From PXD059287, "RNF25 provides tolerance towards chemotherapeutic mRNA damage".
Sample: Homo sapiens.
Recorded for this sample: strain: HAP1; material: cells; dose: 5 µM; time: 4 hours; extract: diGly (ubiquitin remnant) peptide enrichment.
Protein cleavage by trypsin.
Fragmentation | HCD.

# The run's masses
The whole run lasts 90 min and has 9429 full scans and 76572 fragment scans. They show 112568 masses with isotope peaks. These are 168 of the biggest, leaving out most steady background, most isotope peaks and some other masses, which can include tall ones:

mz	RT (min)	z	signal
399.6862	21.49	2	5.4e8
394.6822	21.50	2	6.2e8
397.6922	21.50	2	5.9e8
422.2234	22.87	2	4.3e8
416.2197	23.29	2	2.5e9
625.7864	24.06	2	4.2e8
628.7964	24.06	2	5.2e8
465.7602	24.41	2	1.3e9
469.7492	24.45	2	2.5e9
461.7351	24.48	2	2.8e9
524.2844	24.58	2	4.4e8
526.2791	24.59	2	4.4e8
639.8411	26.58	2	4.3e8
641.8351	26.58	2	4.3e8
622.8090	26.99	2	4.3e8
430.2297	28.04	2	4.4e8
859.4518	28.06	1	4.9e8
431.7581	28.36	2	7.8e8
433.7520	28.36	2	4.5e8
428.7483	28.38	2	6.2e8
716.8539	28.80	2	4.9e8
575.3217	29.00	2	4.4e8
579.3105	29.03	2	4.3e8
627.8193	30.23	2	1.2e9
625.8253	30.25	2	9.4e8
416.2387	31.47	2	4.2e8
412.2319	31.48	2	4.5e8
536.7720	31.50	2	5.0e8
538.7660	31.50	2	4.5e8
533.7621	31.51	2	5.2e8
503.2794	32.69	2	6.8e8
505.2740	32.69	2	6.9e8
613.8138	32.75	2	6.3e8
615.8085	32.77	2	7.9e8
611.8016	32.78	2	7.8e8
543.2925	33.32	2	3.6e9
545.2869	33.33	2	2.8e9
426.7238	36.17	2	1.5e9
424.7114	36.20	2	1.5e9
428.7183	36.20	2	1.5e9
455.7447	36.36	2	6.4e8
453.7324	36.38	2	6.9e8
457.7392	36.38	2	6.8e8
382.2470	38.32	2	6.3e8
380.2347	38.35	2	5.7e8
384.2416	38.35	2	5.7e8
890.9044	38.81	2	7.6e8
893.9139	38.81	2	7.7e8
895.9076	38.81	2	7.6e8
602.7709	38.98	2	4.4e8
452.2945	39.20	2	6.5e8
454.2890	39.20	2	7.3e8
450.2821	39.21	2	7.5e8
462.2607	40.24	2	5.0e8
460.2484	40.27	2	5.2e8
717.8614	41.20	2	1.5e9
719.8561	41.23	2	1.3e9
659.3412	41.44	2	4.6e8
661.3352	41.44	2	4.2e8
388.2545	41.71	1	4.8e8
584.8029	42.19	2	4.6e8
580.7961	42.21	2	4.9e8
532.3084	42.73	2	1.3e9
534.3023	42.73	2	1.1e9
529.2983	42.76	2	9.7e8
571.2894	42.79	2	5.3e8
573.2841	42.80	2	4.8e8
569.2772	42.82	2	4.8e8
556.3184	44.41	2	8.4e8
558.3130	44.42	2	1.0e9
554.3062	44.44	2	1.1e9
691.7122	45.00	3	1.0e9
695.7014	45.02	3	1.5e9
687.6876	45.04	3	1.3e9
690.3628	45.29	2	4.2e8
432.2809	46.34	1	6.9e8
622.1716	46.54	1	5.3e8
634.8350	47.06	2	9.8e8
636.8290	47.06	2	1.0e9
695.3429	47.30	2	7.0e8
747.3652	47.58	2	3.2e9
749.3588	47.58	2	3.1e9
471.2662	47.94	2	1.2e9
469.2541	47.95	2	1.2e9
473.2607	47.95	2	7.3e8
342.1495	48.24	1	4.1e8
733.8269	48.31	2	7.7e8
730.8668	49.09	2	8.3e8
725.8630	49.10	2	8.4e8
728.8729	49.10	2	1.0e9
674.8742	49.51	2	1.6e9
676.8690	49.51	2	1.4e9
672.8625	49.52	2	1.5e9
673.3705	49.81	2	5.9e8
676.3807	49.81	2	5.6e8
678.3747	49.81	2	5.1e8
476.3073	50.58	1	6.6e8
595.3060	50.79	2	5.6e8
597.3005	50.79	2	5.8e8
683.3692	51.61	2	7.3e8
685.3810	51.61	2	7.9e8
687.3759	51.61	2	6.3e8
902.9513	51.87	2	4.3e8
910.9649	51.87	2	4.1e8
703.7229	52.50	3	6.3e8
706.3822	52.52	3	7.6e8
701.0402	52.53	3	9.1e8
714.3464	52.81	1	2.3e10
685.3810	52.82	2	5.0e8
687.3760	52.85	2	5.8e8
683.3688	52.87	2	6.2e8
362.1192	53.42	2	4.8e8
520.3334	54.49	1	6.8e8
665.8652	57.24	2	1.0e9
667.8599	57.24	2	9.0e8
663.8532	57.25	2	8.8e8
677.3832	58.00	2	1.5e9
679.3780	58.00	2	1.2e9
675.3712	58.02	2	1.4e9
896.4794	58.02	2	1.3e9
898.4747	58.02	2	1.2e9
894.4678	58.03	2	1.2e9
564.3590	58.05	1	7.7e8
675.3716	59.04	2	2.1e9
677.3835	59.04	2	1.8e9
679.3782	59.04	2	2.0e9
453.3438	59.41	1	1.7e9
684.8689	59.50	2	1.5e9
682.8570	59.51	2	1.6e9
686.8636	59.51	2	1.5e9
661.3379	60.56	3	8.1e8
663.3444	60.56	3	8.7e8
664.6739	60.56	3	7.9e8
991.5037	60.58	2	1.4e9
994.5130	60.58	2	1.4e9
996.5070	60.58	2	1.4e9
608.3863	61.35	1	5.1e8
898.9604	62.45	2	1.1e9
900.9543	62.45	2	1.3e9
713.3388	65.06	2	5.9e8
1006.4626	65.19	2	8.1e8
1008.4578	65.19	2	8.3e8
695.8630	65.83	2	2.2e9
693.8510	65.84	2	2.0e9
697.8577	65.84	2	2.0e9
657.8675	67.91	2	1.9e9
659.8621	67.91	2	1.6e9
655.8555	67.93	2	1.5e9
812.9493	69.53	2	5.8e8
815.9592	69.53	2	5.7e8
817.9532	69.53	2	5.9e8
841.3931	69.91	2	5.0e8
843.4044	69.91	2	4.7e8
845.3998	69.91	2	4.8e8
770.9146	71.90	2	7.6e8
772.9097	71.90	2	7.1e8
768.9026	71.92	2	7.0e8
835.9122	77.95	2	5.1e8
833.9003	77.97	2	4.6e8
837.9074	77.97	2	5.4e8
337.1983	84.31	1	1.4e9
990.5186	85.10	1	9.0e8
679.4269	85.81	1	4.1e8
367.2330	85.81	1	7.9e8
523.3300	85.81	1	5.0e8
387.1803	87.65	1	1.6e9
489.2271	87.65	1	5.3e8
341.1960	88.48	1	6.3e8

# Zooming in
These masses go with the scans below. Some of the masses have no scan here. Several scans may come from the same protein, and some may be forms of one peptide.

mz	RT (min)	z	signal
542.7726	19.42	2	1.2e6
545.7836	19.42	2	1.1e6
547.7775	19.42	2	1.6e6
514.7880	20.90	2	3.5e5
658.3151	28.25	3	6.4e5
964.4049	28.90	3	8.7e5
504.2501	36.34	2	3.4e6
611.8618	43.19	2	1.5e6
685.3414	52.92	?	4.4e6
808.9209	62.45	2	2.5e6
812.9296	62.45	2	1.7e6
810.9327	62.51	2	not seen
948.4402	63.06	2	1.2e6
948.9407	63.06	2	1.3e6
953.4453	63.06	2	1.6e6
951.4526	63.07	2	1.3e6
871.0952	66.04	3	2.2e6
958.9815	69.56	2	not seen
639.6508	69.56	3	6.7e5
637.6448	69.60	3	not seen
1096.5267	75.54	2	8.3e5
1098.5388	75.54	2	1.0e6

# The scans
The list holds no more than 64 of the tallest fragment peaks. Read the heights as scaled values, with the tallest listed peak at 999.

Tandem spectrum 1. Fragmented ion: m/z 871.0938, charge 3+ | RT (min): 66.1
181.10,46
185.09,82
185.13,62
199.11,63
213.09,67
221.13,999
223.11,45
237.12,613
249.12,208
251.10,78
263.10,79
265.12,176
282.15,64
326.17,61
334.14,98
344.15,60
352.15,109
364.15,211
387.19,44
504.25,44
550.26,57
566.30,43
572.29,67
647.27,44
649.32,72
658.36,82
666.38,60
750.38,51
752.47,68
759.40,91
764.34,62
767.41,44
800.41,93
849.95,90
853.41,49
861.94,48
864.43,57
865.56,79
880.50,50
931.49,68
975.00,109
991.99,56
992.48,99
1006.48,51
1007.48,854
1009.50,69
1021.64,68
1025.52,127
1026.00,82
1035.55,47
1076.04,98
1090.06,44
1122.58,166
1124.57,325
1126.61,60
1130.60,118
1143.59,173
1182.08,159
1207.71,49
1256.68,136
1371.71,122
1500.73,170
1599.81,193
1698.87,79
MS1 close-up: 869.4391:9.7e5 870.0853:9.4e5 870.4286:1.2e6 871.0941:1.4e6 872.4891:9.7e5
Matches:
  TFDPTTSYVVEDLK[Label:13C(6)15N(2)]PNTEYAFR[Label:13C(6)15N(4)] - near certain
From: Receptor-type tyrosine-protein phosphatase S (PTPRS, Q13332)
Matched peaks: 181.10 (internal PT-H2O); 185.09 (internal DP-CO); 185.13 (y1); 199.11 (internal PT); 213.09 (internal DP); 221.13 (a2); 223.11 (internal SY-CO); 249.12 (b2); 251.10 (internal SY); 263.10 (internal FD); 334.14 (internal TSY-H2O); 352.15 (internal TSY); 364.15 (b3); 387.19 (internal PTTS); 504.25 (y8^2); 566.30 (y4); 572.29 (y9^2); 649.32 (internal PTTSYV); 800.41 (y13^2); 849.95 (y14^2); 931.49 (y15^2); 975.00 (y16^2); 1007.48 (y8); 1025.52 (y17^2); 1076.04 (y18^2); 1124.57 (y19^2); 1143.59 (y9); 1182.08 (y20^2); 1256.68 (y10); 1371.71 (y11); 1500.73 (y12); 1599.81 (y13); 1698.87 (y14)

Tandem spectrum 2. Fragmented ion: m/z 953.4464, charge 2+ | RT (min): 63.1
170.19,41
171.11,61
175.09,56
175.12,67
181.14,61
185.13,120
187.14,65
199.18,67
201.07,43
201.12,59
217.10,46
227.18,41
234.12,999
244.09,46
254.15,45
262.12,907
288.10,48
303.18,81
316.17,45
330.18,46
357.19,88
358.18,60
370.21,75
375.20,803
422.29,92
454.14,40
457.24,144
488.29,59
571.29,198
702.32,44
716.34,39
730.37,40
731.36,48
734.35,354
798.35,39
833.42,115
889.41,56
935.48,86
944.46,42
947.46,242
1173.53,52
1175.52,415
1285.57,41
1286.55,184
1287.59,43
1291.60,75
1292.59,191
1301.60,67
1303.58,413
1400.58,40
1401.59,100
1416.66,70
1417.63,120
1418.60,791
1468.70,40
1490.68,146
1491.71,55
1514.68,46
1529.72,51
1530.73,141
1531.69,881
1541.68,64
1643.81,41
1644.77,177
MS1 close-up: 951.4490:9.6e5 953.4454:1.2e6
Matches:
  NFILDQC[+125.0477]NVYNSGQR[+10.0083] - very likely
From: Heterogeneous nuclear ribonucleoprotein U-like protein 2 (HNRNPUL2, Q1KMD3)
Matched peaks: 185.13 (y1); 199.18 (internal IL-CO); 227.18 (internal IL); 234.12 (a2); 244.09 (internal DQ); 262.12 (b2); 357.19 (b3-H2O); 358.18 (b3-NH3); 370.21 (y3); 375.20 (b3); 457.24 (y4); 488.29 (b4); 571.29 (y5); 716.34 (y6-H2O); 734.35 (y6); 833.42 (y7); 947.46 (y8); 1175.52 (y9); 1285.57 (y10-H2O); 1286.55 (y10-NH3); 1303.58 (y10); 1400.58 (y11-H2O); 1418.60 (y11); 1531.69 (y12); 1644.77 (y13)

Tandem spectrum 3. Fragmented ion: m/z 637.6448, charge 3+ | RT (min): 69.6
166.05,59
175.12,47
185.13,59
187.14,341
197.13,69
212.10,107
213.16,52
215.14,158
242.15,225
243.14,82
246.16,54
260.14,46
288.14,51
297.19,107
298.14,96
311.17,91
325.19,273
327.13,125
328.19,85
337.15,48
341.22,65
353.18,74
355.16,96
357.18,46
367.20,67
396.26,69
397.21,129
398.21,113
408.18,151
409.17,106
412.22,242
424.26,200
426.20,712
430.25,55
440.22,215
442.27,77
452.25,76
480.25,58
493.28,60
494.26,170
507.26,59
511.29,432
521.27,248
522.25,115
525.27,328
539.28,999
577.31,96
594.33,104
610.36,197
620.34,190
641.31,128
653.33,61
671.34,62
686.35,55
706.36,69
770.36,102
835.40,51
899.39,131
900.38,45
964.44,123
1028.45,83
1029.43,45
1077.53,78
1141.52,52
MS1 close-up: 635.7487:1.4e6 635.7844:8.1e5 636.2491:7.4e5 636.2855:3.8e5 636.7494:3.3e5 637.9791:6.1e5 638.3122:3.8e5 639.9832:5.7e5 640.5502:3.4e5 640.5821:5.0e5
Matches:
  TLADVNGVIEEEFTM[Oxidation]AR - very likely
From: Kinesin heavy chain isoform 5C (KIF5C, O60282)
Matched peaks: 175.12 (y1); 187.14 (a2); 197.13 (b2-H2O); 215.14 (b2); 246.16 (y2); 430.25 (y4-CH4SO); 577.31 (y5-CH4SO); 641.31 (y5); 653.33 (b7-H2O); 671.34 (b7); 706.36 (y6-CH4SO); 770.36 (y6); 835.40 (y7-CH4SO); 899.39 (y7); 964.44 (y8-CH4SO); 1028.45 (y8); 1077.53 (y9-CH4SO); 1141.52 (y9)

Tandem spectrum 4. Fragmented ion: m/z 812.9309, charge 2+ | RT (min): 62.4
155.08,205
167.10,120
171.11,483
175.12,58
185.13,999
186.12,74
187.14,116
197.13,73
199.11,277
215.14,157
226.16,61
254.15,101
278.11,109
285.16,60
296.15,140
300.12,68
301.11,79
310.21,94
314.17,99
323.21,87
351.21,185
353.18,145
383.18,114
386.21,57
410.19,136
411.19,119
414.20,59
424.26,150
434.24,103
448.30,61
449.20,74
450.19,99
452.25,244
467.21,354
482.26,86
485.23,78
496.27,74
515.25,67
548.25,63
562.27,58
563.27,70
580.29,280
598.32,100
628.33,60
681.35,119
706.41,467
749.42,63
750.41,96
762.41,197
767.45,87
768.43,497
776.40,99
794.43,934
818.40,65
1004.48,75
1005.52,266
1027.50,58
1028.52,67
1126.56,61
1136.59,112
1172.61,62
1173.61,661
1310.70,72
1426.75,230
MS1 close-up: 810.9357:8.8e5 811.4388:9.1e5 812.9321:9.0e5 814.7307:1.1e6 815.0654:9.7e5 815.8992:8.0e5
Matches:
  TPPGVPAPSDPLLC[+125.0477]K[+8.0142] - very likely
From: RNA-binding motif, single-stranded-interacting protein 2 (RBMS2, Q15434)
Matched peaks: 171.11 (a2); 199.11 (b2); 254.15 (internal PGV); 300.12 (internal PSD); 351.21 (internal PPGV); 353.18 (b4); 383.18 (y2); 424.26 (a5); 434.24 (b5-H2O); 452.25 (b5); 496.27 (y3); 628.33 (y11-NH3^2); 706.41 (y5); 762.41 (y14^2); 1005.52 (y8); 1173.61 (y10); 1426.75 (y13)

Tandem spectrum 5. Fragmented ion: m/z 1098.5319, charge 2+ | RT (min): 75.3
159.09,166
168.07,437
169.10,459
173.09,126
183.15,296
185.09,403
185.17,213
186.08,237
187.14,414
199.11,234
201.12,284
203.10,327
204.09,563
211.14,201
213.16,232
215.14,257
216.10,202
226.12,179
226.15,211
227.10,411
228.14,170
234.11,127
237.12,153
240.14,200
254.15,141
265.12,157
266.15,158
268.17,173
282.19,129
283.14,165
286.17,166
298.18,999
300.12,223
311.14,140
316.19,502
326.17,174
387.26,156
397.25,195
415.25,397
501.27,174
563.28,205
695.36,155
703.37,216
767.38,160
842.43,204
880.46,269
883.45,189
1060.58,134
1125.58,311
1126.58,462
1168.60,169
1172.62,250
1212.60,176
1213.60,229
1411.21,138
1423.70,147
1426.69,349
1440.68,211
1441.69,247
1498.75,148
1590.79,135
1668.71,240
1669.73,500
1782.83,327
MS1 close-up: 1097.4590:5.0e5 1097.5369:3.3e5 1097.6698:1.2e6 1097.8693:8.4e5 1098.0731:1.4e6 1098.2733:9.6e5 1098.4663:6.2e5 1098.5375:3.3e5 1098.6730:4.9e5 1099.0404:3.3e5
Matches:
  TTIVIC[+125.0477]C[+125.0477]SPSVFNEAETK[+4.0251] - very likely
From: Kinesin heavy chain isoform 5C (KIF5C, O60282)
Matched peaks: 185.09 (b2-H2O); 203.10 (b2); 298.18 (b3-H2O); 316.19 (b3); 387.26 (a4); 397.25 (b4-H2O); 415.25 (b4); 563.28 (y10^2); 695.36 (y6); 842.43 (y7); 1125.58 (y10); 1212.60 (y11); 1213.60 (y11+i); 1440.68 (y12); 1441.69 (y12+i); 1668.71 (y13)

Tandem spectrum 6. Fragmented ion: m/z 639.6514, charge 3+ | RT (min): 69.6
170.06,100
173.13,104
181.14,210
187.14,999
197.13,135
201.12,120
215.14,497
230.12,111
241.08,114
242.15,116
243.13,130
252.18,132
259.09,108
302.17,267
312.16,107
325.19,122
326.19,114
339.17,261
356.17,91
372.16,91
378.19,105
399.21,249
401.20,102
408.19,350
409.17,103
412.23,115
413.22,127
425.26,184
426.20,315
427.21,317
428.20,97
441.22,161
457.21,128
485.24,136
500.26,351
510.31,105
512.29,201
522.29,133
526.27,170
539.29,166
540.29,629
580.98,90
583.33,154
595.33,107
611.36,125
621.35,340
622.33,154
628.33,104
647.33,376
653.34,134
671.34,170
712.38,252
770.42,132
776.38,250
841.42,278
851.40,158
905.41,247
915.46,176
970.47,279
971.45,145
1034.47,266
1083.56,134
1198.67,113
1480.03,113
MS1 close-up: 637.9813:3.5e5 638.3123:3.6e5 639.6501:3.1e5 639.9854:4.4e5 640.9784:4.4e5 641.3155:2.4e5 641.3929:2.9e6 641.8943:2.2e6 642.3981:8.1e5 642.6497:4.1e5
Compared with scan 3, this peptide measures about 6.02 Da heavier. The peaks in common include that scan's b2 and b7. Moved by the same mass: scan 3's y1 to 181.14, y2 to 252.18, y5 to 647.33, y6 to 776.38, y7 to 905.41.
Matches:
  TLADVNGVIEEEFTM[Oxidation]AR[Label:13C(6)] - near certain
From: Kinesin heavy chain isoform 5C (KIF5C, O60282)
Matched peaks: 181.14 (y1); 187.14 (a2); 197.13 (b2-H2O); 215.14 (b2); 252.18 (y2); 399.21 (y3); 401.20 (b4); 500.26 (b5); 583.33 (y5-CH4SO); 647.33 (y5); 671.34 (b7); 776.38 (y6); 905.41 (y7); 1034.47 (y8)

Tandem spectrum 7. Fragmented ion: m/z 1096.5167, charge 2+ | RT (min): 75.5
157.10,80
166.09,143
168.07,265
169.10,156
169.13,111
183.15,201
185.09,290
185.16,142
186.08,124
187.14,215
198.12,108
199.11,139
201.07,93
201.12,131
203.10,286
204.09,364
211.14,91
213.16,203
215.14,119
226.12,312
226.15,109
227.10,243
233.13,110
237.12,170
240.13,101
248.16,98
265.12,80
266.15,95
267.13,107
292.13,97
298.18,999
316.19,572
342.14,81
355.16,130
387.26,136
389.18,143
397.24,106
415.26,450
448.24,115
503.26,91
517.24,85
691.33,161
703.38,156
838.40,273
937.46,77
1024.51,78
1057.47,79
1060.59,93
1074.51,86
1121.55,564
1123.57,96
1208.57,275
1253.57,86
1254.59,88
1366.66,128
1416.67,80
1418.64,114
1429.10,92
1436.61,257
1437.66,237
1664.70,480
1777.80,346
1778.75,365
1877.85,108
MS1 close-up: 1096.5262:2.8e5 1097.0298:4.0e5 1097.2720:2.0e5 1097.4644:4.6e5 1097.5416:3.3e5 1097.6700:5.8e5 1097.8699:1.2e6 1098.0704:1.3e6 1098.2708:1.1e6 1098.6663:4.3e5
Relative to scan 5, the neutral mass is about 4.03 Da lighter. Shared peaks include that scan's b2, b3 and b4. Shifted by that mass: scan 5's y6 to 691.33, y7 to 838.40, y10 to 1121.55, y11 to 1208.57, y13 to 1664.70.
Matches:
  TTIVIC[+125.0477]C[+125.0477]SPSVFNEAETK - very likely
From: Kinesin heavy chain isoform 5C (KIF5C, O60282)
Matched peaks: 185.09 (b2-H2O); 185.16 (internal IV-CO); 187.14 (internal TI-CO); 203.10 (b2); 213.16 (internal IV); 215.14 (internal TI); 248.16 (y2); 298.18 (b3-H2O); 316.19 (b3); 387.26 (a4); 397.24 (b4-H2O); 415.26 (b4); 448.24 (y4); 691.33 (y6); 838.40 (y7); 937.46 (y8); 1024.51 (y9); 1121.55 (y10); 1208.57 (y11); 1418.64 (y12-H2O); 1664.70 (y13); 1777.80 (y14)

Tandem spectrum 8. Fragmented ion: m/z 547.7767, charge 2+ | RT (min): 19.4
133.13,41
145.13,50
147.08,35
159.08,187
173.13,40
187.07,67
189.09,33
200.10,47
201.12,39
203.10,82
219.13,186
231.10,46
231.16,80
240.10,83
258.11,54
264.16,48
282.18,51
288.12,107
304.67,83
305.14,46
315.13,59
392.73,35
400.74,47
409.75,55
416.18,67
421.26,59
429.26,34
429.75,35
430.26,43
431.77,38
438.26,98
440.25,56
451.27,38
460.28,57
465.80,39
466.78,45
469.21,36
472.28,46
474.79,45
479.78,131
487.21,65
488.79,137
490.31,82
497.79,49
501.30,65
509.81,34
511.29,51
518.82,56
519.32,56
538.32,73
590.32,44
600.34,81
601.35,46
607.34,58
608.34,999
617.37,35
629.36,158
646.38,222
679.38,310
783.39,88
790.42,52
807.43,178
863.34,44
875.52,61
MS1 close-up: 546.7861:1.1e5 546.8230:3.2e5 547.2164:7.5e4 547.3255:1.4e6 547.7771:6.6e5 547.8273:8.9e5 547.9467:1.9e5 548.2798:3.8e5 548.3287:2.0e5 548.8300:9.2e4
Matches:
  TGEQAPASAPR[Label:13C(6)15N(4)] - near certain
From: Receptor-type tyrosine-protein phosphatase S (PTPRS, Q13332)
Matched peaks: 159.08 (b2); 187.07 (internal GE); 200.10 (internal QA); 240.10 (internal EQ-H2O); 258.11 (internal EQ); 282.18 (y2); 288.12 (b3); 304.67 (y6^2); 315.13 (internal GEQ); 416.18 (b4); 440.25 (y4); 469.21 (b5-H2O); 487.21 (b5); 511.29 (y5); 590.32 (y6-H2O); 608.34 (y6); 679.38 (y7); 807.43 (y8)

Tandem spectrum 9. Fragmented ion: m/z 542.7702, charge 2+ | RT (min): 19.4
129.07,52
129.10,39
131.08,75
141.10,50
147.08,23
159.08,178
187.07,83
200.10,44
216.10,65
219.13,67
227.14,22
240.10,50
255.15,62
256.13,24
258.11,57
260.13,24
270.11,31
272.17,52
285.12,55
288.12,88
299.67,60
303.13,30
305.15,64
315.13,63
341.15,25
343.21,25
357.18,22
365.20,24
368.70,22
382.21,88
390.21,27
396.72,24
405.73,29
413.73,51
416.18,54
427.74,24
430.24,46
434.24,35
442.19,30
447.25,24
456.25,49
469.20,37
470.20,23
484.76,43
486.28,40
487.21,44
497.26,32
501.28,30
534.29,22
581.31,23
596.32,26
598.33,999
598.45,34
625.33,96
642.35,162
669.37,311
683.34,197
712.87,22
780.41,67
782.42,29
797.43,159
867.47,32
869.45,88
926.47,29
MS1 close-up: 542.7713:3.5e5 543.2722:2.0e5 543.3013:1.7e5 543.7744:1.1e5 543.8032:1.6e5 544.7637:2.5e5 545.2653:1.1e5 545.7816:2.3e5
Against scan 8, the neutral mass is about 10.01 Da lighter. Recurring here: that scan's b2, b3, b4 and b5. Shifted by that mass, divided by the ion's charge: scan 8's y2 to 272.17, y4 to 430.24, y5 to 501.28, y6 to 598.33, y6^2 to 299.67.
Matches:
  TGEQAPASAPR - near certain
From: Receptor-type tyrosine-protein phosphatase S (PTPRS, Q13332)
Matched peaks: 131.08 (a2); 159.08 (b2); 187.07 (internal GE); 200.10 (internal QA); 240.10 (internal EQ-H2O); 255.15 (y2-NH3); 256.13 (internal PAS); 258.11 (internal EQ); 260.13 (a3); 270.11 (b3-H2O); 272.17 (y2); 288.12 (b3); 299.67 (y6^2); 315.13 (internal GEQ); 343.21 (y3); 390.21 (y8-H2O^2); 416.18 (b4); 430.24 (y4); 469.20 (b5-H2O); 487.21 (b5); 501.28 (y5); 581.31 (y6-NH3); 598.33 (y6); 669.37 (y7); 780.41 (y8-NH3); 797.43 (y8); 926.47 (y9)

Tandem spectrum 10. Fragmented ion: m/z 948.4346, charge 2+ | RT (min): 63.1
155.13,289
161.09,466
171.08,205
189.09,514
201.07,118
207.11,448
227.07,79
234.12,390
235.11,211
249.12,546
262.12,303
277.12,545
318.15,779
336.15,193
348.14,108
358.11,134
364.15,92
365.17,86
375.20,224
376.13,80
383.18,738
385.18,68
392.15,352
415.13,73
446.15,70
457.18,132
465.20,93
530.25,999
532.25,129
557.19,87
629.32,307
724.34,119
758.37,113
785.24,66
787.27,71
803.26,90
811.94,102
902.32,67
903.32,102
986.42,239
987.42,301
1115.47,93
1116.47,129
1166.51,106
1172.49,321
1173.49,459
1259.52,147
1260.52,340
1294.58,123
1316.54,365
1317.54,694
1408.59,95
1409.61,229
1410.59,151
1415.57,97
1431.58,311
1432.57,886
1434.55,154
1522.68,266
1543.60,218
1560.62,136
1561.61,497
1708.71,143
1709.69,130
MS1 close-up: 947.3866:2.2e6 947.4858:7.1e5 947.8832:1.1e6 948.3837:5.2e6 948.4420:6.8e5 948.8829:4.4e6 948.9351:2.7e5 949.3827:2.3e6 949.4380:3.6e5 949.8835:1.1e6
Compared with scan 2, this peptide measures about 10.02 Da lighter. Recurring here: that scan's b2 and b3. Shifted by that mass: that scan's y6 to 724.34, y11 to 1408.59.
Matches:
  NFILDQC[+125.0477]NVYNSGQR - very likely
From: Heterogeneous nuclear ribonucleoprotein U-like protein 2 (HNRNPUL2, Q1KMD3)
Matched peaks: 234.12 (a2); 262.12 (b2); 375.20 (b3); 724.34 (y6); 1408.59 (y11)

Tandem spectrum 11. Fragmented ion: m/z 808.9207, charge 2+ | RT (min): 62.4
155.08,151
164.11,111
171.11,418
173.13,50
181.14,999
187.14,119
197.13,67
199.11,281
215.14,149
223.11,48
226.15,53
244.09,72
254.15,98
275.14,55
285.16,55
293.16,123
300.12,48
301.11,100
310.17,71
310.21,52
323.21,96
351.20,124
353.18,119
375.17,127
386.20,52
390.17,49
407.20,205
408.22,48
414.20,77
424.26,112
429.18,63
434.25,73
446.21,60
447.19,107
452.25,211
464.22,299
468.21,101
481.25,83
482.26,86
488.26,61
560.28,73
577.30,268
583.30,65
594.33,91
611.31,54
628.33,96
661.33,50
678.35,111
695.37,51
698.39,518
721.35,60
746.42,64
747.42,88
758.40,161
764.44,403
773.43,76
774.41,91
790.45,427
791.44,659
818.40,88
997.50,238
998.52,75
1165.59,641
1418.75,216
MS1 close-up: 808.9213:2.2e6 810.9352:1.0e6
Relative to scan 4, this peptide measures about 8.02 Da lighter. Recurring here: that scan's b2, b4 and b5. Moved by the same mass: scan 4's y2 to 375.17, y3 to 488.26, y5 to 698.39, y8 to 997.50, y10 to 1165.59.
Matches:
  TPPGVPAPSDPLLC[+125.0477]K - very likely
From: RNA-binding motif, single-stranded-interacting protein 2 (RBMS2, Q15434)
Matched peaks: 171.11 (a2); 199.11 (b2); 254.15 (internal PGV); 351.20 (internal PPGV); 353.18 (b4); 375.17 (y2); 434.25 (b5-H2O); 452.25 (b5); 468.21 (internal PAPSD); 488.26 (y3); 583.30 (y10^2); 698.39 (y5); 758.40 (y14^2); 997.50 (y8); 1165.59 (y10); 1418.75 (y13)

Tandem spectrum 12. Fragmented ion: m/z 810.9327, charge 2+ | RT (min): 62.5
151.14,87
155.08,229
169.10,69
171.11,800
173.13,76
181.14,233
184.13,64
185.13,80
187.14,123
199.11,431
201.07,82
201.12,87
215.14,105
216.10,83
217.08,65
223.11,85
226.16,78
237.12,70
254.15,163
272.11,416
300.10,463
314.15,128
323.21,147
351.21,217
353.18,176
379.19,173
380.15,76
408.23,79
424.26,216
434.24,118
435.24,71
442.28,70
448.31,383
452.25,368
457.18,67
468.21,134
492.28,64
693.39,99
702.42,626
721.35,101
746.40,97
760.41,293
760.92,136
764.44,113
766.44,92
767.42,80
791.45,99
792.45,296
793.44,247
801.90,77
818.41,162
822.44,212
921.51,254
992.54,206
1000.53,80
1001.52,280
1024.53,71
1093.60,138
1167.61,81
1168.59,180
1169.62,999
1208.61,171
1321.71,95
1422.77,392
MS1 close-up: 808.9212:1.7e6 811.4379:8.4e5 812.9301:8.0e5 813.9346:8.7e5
Relative to scan 11, this peptide measures about 4.02 Da heavier. The peaks in common include scan 11's b2, b4 and b5. Shifted by that mass: scan 11's y2 to 379.19, y3 to 492.28, y5 to 702.42, y8 to 1001.52, y10 to 1169.62.
Matches:
  TPPGVPAPSDPLLC[+125.0477]K[+4.0251] - very likely
From: RNA-binding motif, single-stranded-interacting protein 2 (RBMS2, Q15434)
Matched peaks: 151.14 (y1); 171.11 (a2); 199.11 (b2); 254.15 (internal PGV); 351.21 (internal PPGV); 353.18 (b4); 379.19 (y2); 424.26 (a5); 434.24 (b5-H2O); 452.25 (b5); 468.21 (internal PAPSD); 492.28 (y3); 702.42 (y5); 760.41 (y14^2); 1001.52 (y8); 1169.62 (y10); 1422.77 (y13)

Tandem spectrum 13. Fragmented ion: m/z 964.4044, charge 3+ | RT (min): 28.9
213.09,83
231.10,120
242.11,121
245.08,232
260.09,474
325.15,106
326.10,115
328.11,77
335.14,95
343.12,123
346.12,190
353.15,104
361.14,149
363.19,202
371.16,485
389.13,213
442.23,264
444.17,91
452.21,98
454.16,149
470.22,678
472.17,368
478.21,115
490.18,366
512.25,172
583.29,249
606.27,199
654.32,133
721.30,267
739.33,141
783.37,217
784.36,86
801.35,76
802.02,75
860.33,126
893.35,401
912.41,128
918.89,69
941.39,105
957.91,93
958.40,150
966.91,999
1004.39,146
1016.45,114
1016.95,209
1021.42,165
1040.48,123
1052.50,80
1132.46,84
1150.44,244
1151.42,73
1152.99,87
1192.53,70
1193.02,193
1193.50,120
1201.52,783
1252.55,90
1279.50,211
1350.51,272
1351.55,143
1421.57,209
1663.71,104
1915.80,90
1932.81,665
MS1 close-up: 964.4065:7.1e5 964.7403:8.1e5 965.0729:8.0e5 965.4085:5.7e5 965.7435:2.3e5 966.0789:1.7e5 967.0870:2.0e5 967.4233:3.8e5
Matches:
  SGDETPGSEVPGDK[GG]AAEEQGDDQDSEK - near certain
From: Heterogeneous nuclear ribonucleoprotein U-like protein 2 (HNRNPUL2, Q1KMD3)
Matched peaks: 231.10 (y4-NH3^2); 242.11 (internal PGS); 245.08 (internal DE); 260.09 (b3); 328.11 (internal DET-H2O); 346.12 (internal DET); 361.14 (a4); 363.19 (y3); 389.13 (b4); 444.17 (internal EEQG); 470.22 (internal PGSEV); 472.17 (b5-H2O); 478.21 (y4); 490.18 (b5); 512.25 (internal PGDK[GG]); 583.29 (internal PGDK[GG]A); 606.27 (y5); 654.32 (internal PGDK[GG]AA); 721.30 (y6); 860.33 (b9); 893.35 (y8); 941.39 (b10-H2O); 957.91 (y17-H2O^2); 958.40 (precursor-H2O^3); 966.91 (y17^2); 1004.39 (y9-NH3); 1016.45 (y18^2); 1016.95 (y18^2+i); 1021.42 (y9); 1150.44 (y10); 1152.99 (y21^2); 1193.02 (y22-NH3^2); 1201.52 (y22^2); 1279.50 (y11); 1421.57 (y13); 1663.71 (y14); 1915.80 (y17-NH3); 1932.81 (y17)

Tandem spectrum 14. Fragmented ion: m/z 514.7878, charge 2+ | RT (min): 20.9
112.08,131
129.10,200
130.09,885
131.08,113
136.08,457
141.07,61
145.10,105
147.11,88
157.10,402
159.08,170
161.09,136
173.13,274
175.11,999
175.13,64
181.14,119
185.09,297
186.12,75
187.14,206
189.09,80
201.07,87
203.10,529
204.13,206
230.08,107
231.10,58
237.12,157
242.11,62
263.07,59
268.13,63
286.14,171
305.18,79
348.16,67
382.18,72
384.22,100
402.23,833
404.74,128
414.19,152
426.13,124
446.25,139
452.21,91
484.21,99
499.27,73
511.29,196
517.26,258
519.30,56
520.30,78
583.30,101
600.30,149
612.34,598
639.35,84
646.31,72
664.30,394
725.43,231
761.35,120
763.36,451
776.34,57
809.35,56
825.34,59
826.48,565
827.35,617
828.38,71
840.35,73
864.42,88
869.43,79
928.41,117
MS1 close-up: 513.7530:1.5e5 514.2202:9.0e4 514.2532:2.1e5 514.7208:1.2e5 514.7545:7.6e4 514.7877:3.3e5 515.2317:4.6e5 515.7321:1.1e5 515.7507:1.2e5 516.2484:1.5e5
Matches:
  TTTLTTTQR[Label:13C(6)] - near certain
From: Kinesin heavy chain isoform 5C (KIF5C, O60282)
Matched peaks: 175.11 (a2); 181.14 (y1); 185.09 (b2-H2O); 203.10 (b2); 286.14 (b3-H2O); 404.74 (y7-H2O^2); 511.29 (y4); 612.34 (y5); 725.43 (y6); 826.48 (y7)

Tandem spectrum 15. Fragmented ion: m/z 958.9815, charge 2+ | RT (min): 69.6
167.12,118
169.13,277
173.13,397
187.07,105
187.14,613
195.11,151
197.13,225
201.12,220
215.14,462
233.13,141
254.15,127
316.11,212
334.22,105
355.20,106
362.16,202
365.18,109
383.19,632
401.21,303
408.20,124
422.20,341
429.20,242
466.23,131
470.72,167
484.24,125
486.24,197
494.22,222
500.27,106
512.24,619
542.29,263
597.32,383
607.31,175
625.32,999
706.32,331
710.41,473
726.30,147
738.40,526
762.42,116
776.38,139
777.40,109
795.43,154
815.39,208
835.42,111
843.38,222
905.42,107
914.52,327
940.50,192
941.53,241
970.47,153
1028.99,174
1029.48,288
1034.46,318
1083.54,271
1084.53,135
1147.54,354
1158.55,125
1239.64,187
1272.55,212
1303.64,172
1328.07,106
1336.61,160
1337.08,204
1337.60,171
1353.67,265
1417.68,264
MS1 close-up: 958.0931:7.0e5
Same neutral mass as scan 6, in a different charge state and at about the same time. The peaks in common include that scan's b2, b4, b5, y6, y7 and y8.
Matches:
  TLADVNGVIEEEFTM[Oxidation]AR[Label:13C(6)] - very likely
From: Kinesin heavy chain isoform 5C (KIF5C, O60282)
Matched peaks: 187.14 (a2); 197.13 (b2-H2O); 215.14 (b2); 383.19 (b4-H2O); 401.21 (b4); 500.27 (b5); 776.38 (y6); 843.38 (y15-NH3^2); 905.42 (y7); 1034.46 (y8); 1083.54 (y9-CH4SO); 1147.54 (y9); 1239.64 (y11-CH4SO); 1303.64 (y11); 1353.67 (y12-CH4SO); 1417.68 (b13)

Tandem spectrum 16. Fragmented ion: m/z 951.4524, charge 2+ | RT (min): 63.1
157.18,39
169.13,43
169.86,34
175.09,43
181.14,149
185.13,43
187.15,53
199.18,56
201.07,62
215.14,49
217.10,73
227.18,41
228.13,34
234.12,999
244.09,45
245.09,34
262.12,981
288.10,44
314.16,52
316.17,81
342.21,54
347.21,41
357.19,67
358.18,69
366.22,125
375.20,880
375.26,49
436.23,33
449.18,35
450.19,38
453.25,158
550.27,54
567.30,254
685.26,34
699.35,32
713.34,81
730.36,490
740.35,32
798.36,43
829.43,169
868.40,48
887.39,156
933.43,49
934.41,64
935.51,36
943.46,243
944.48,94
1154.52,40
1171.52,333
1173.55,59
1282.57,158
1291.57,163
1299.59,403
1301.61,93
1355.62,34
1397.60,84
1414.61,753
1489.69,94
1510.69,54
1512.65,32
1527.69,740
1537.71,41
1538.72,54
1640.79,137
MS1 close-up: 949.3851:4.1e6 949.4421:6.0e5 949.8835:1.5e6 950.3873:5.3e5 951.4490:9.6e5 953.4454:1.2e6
Relative to scan 10, the neutral mass is about 6.04 Da heavier. Recurring here: that scan's b2 and b3. Moved by the same mass: that scan's y6 to 730.36, y11 to 1414.61.
Matches:
  NFILDQC[+125.0477]NVYNSGQR[+6.0201] - very likely
From: Heterogeneous nuclear ribonucleoprotein U-like protein 2 (HNRNPUL2, Q1KMD3)
Matched peaks: 181.14 (y1); 199.18 (internal IL-CO); 227.18 (internal IL); 234.12 (a2); 244.09 (internal DQ); 245.09 (b2-NH3); 262.12 (b2); 342.21 (internal ILD); 347.21 (a3); 357.19 (b3-H2O); 358.18 (b3-NH3); 366.22 (y3); 375.20 (b3); 436.23 (y4-NH3); 453.25 (y4); 550.27 (y5-NH3); 567.30 (y5); 730.36 (y6); 829.43 (y7); 943.46 (y8); 1154.52 (b9-H2O); 1171.52 (y9); 1282.57 (y10-NH3); 1299.59 (y10); 1414.61 (y11); 1527.69 (y12); 1640.79 (y13)

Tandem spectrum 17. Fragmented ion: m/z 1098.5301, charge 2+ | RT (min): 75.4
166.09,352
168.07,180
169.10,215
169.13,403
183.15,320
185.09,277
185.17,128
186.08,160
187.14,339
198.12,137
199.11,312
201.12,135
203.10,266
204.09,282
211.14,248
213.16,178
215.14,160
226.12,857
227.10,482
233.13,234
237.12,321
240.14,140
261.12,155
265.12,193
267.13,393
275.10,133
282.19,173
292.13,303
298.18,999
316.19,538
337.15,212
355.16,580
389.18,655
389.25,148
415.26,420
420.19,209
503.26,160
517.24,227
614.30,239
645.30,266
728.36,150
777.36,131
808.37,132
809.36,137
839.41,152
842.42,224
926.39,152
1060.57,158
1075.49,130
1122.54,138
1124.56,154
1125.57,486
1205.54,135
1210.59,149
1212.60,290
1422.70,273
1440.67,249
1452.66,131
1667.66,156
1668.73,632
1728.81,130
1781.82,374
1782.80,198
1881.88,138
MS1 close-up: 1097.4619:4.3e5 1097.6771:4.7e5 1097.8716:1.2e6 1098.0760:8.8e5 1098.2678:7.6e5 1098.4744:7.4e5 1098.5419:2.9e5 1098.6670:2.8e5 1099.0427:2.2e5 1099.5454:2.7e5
Same precursor as scan 5 and at about the same time. The peaks in common include that scan's b2, b3, b4, y7, y10, y11, y12 and y13.
Matches:
  TTIVIC[+125.0477]C[+125.0477]SPSVFNEAETK[+4.0251] - very likely
From: Kinesin heavy chain isoform 5C (KIF5C, O60282)
Matched peaks: 185.09 (b2-H2O); 203.10 (b2); 298.18 (b3-H2O); 316.19 (b3); 415.26 (b4); 842.42 (y7); 1125.57 (y10); 1212.60 (y11); 1440.67 (y12); 1668.73 (y13); 1781.82 (y14)

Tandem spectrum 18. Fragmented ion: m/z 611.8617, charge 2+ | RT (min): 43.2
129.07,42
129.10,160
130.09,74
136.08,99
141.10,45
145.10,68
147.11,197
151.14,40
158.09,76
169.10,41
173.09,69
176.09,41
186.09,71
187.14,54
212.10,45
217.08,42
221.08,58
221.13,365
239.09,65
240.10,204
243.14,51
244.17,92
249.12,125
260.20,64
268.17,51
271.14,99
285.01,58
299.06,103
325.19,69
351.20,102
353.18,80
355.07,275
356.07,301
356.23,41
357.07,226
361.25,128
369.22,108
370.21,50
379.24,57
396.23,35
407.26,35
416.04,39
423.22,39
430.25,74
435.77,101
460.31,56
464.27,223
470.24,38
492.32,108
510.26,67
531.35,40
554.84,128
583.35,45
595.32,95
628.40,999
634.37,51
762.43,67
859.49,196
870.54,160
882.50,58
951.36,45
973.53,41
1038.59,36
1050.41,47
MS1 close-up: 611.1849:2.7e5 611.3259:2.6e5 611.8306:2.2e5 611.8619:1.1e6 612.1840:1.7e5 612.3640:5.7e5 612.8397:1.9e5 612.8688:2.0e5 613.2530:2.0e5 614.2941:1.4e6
Matches:
  [Gln->pyro-Glu]-QQIK[GG]PAVTIK - near certain
From: COMM domain-containing protein 2 (COMMD2, Q86X83)
Matched peaks: 129.10 (y1-H2O); 130.09 (y1-NH3); 147.11 (y1); 212.10 (a2); 240.10 (b2); 260.20 (y2); 268.17 (internal PAV); 325.19 (a3); 353.18 (b3); 361.25 (y3); 369.22 (internal PAVT); 423.22 (b7-NH3^2); 435.77 (y7^2); 460.31 (y4); 492.32 (y8^2); 531.35 (y5); 595.32 (b4); 628.40 (y6); 870.54 (y7)

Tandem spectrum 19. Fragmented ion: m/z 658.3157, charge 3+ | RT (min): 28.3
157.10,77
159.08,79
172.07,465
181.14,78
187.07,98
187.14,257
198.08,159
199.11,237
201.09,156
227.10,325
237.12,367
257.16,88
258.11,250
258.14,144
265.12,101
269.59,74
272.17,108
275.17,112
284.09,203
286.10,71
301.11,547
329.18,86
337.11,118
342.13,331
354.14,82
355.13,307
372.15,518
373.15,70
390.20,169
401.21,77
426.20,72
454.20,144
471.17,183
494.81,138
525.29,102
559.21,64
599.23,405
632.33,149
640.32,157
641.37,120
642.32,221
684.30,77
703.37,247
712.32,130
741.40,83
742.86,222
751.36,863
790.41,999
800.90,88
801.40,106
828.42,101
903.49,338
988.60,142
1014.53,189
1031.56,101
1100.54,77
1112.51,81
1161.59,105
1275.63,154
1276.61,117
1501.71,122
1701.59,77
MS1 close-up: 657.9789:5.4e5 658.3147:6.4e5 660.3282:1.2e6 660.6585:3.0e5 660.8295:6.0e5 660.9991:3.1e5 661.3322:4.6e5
Matches:
  NGEAVPEDEQISAK[GG]DQK with an M+1 precursor - near certain
From: Kinesin heavy chain isoform 5C (KIF5C, O60282)
Matched peaks: 159.08 (internal SA); 172.07 (b2); 187.07 (internal GE); 199.11 (internal PE-CO); 201.09 (internal EA); 227.10 (internal PE); 257.16 (y2-H2O); 258.11 (internal EQ); 258.14 (y2-NH3); 275.17 (y2); 284.09 (b3-NH3); 301.11 (b3); 329.18 (internal QIS); 342.13 (internal PED); 354.14 (b4-H2O); 355.13 (b4-NH3); 372.15 (b4); 390.20 (y3); 401.21 (internal SAK[GG]); 454.20 (b5-NH3); 599.23 (internal PEDEQ); 632.33 (y4); 703.37 (y5); 712.32 (internal PEDEQI); 751.36 (y12^2); 790.41 (y6); 903.49 (y7); 1501.71 (y12)

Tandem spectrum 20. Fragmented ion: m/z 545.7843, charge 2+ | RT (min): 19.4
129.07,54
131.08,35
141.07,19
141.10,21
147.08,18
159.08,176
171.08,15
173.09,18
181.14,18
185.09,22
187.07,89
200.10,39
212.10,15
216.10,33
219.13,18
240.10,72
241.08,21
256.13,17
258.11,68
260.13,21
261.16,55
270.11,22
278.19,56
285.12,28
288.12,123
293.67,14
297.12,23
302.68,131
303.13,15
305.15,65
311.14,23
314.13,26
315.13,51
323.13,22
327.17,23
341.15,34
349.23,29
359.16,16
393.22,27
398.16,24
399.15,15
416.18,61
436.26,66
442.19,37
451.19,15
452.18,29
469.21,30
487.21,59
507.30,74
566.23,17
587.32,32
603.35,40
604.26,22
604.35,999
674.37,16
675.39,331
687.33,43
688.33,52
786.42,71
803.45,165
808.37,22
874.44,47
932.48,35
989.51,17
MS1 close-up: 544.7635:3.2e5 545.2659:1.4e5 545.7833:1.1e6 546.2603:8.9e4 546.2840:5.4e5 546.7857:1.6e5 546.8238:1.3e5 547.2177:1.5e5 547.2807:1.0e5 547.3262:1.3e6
Compared with scan 9, the neutral mass is about 6.03 Da heavier. Shared peaks include that scan's b2, b3, b4 and b5. Moved by the same mass, divided by the ion's charge: that scan's y2 to 278.19, y3 to 349.23, y5 to 507.30, y6 to 604.35, y6^2 to 302.68.
Matches:
  TGEQAPASAPR[Label:13C(6)] - near certain
From: Receptor-type tyrosine-protein phosphatase S (PTPRS, Q13332)
Matched peaks: 131.08 (a2); 141.07 (b2-H2O); 159.08 (b2); 181.14 (y1); 187.07 (internal GE); 200.10 (internal QA); 240.10 (internal EQ-H2O); 256.13 (internal PAS); 258.11 (internal EQ); 260.13 (a3); 261.16 (y2-NH3); 270.11 (b3-H2O); 278.19 (y2); 288.12 (b3); 293.67 (y6-H2O^2); 297.12 (internal GEQ-H2O); 302.68 (y6^2); 315.13 (internal GEQ); 327.17 (internal APAS); 349.23 (y3); 393.22 (y8-H2O^2); 398.16 (b4-H2O); 399.15 (b4-NH3); 416.18 (b4); 436.26 (y4); 469.21 (b5-H2O); 487.21 (b5); 507.30 (y5); 587.32 (y6-NH3); 604.35 (y6); 675.39 (y7); 786.42 (y8-NH3); 803.45 (y8); 932.48 (y9); 989.51 (y10)

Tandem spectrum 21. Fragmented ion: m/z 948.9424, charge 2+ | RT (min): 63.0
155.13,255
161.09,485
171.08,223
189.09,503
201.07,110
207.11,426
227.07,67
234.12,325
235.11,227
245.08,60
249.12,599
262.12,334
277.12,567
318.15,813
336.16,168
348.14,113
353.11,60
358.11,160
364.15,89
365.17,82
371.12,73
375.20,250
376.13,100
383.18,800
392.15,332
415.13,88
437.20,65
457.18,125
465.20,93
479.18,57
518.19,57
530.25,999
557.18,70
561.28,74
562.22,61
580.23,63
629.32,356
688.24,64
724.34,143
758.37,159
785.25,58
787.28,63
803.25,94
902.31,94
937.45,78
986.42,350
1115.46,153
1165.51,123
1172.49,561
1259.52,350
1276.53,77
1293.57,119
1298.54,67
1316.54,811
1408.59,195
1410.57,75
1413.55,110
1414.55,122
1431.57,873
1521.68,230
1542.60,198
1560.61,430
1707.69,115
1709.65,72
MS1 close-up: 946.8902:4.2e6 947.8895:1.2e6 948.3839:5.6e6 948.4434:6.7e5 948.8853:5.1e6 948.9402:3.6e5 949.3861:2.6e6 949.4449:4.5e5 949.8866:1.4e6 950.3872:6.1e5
Matches:
  NFILDQC[+125.0477]NVYNSGQR with an M+1 precursor - very likely
From: Heterogeneous nuclear ribonucleoprotein U-like protein 2 (HNRNPUL2, Q1KMD3)
Matched peaks: 234.12 (a2); 262.12 (b2); 375.20 (b3); 561.28 (y5); 724.34 (y6); 937.45 (y8); 1165.51 (y9); 1276.53 (y10-NH3); 1293.57 (y10); 1408.59 (y11); 1521.68 (y12)

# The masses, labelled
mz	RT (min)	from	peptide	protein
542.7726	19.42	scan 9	TGEQAPASAPR	PTPRS
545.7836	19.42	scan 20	TGEQAPASAPR[Label:13C(6)]	PTPRS
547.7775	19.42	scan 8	TGEQAPASAPR[Label:13C(6)15N(4)]	PTPRS
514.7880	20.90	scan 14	TTTLTTTQR[Label:13C(6)]	KIF5C
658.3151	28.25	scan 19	NGEAVPEDEQISAK[GG]DQK with an M+1 precursor	KIF5C
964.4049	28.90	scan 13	SGDETPGSEVPGDK[GG]AAEEQGDDQDSEK	HNRNPUL2
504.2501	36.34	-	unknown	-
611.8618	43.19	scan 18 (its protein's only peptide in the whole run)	[Gln->pyro-Glu]-QQIK[GG]PAVTIK	COMMD2 (rests on one peptide)
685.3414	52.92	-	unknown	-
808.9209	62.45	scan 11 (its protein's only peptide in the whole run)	TPPGVPAPSDPLLC[+125.0477]K	RBMS2 (rests on one peptide)
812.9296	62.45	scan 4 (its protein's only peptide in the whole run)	TPPGVPAPSDPLLC[+125.0477]K[+8.0142]	RBMS2 (rests on one peptide)
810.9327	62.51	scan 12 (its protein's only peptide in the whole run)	TPPGVPAPSDPLLC[+125.0477]K[+4.0251]	RBMS2 (rests on one peptide)
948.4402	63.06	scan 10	NFILDQC[+125.0477]NVYNSGQR	HNRNPUL2
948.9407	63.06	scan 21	NFILDQC[+125.0477]NVYNSGQR with an M+1 precursor	HNRNPUL2
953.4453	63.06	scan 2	NFILDQC[+125.0477]NVYNSGQR[+10.0083]	HNRNPUL2
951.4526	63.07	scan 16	NFILDQC[+125.0477]NVYNSGQR[+6.0201]	HNRNPUL2
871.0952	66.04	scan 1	TFDPTTSYVVEDLK[Label:13C(6)15N(2)]PNTEYAFR[Label:13C(6)15N(4)]	PTPRS
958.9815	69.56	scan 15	TLADVNGVIEEEFTM[Oxidation]AR[Label:13C(6)]	KIF5C
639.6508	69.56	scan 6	TLADVNGVIEEEFTM[Oxidation]AR[Label:13C(6)]	KIF5C
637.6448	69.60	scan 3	TLADVNGVIEEEFTM[Oxidation]AR	KIF5C
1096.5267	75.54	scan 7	TTIVIC[+125.0477]C[+125.0477]SPSVFNEAETK	KIF5C
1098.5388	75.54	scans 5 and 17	TTIVIC[+125.0477]C[+125.0477]SPSVFNEAETK[+4.0251]	KIF5C

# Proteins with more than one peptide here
- Scans 1, 8, 9 and 20: 2 peptides of Receptor-type tyrosine-protein phosphatase S (PTPRS, Q13332). These scans cover residues 421-431 and 572-593 of its 1948 residues.
- Scans 2, 10, 13, 16 and 21: 2 peptides of Heterogeneous nuclear ribonucleoprotein U-like protein 2 (HNRNPUL2, Q1KMD3). These scans cover residues 161-187 and 532-546 of its 747 residues.
- Scans 3, 5, 6, 7, 14, 15, 17 and 19: 4 peptides of Kinesin heavy chain isoform 5C (KIF5C, O60282). These scans cover residues 298-315, 372-388, 523-531 and 572-588 of its 957 residues.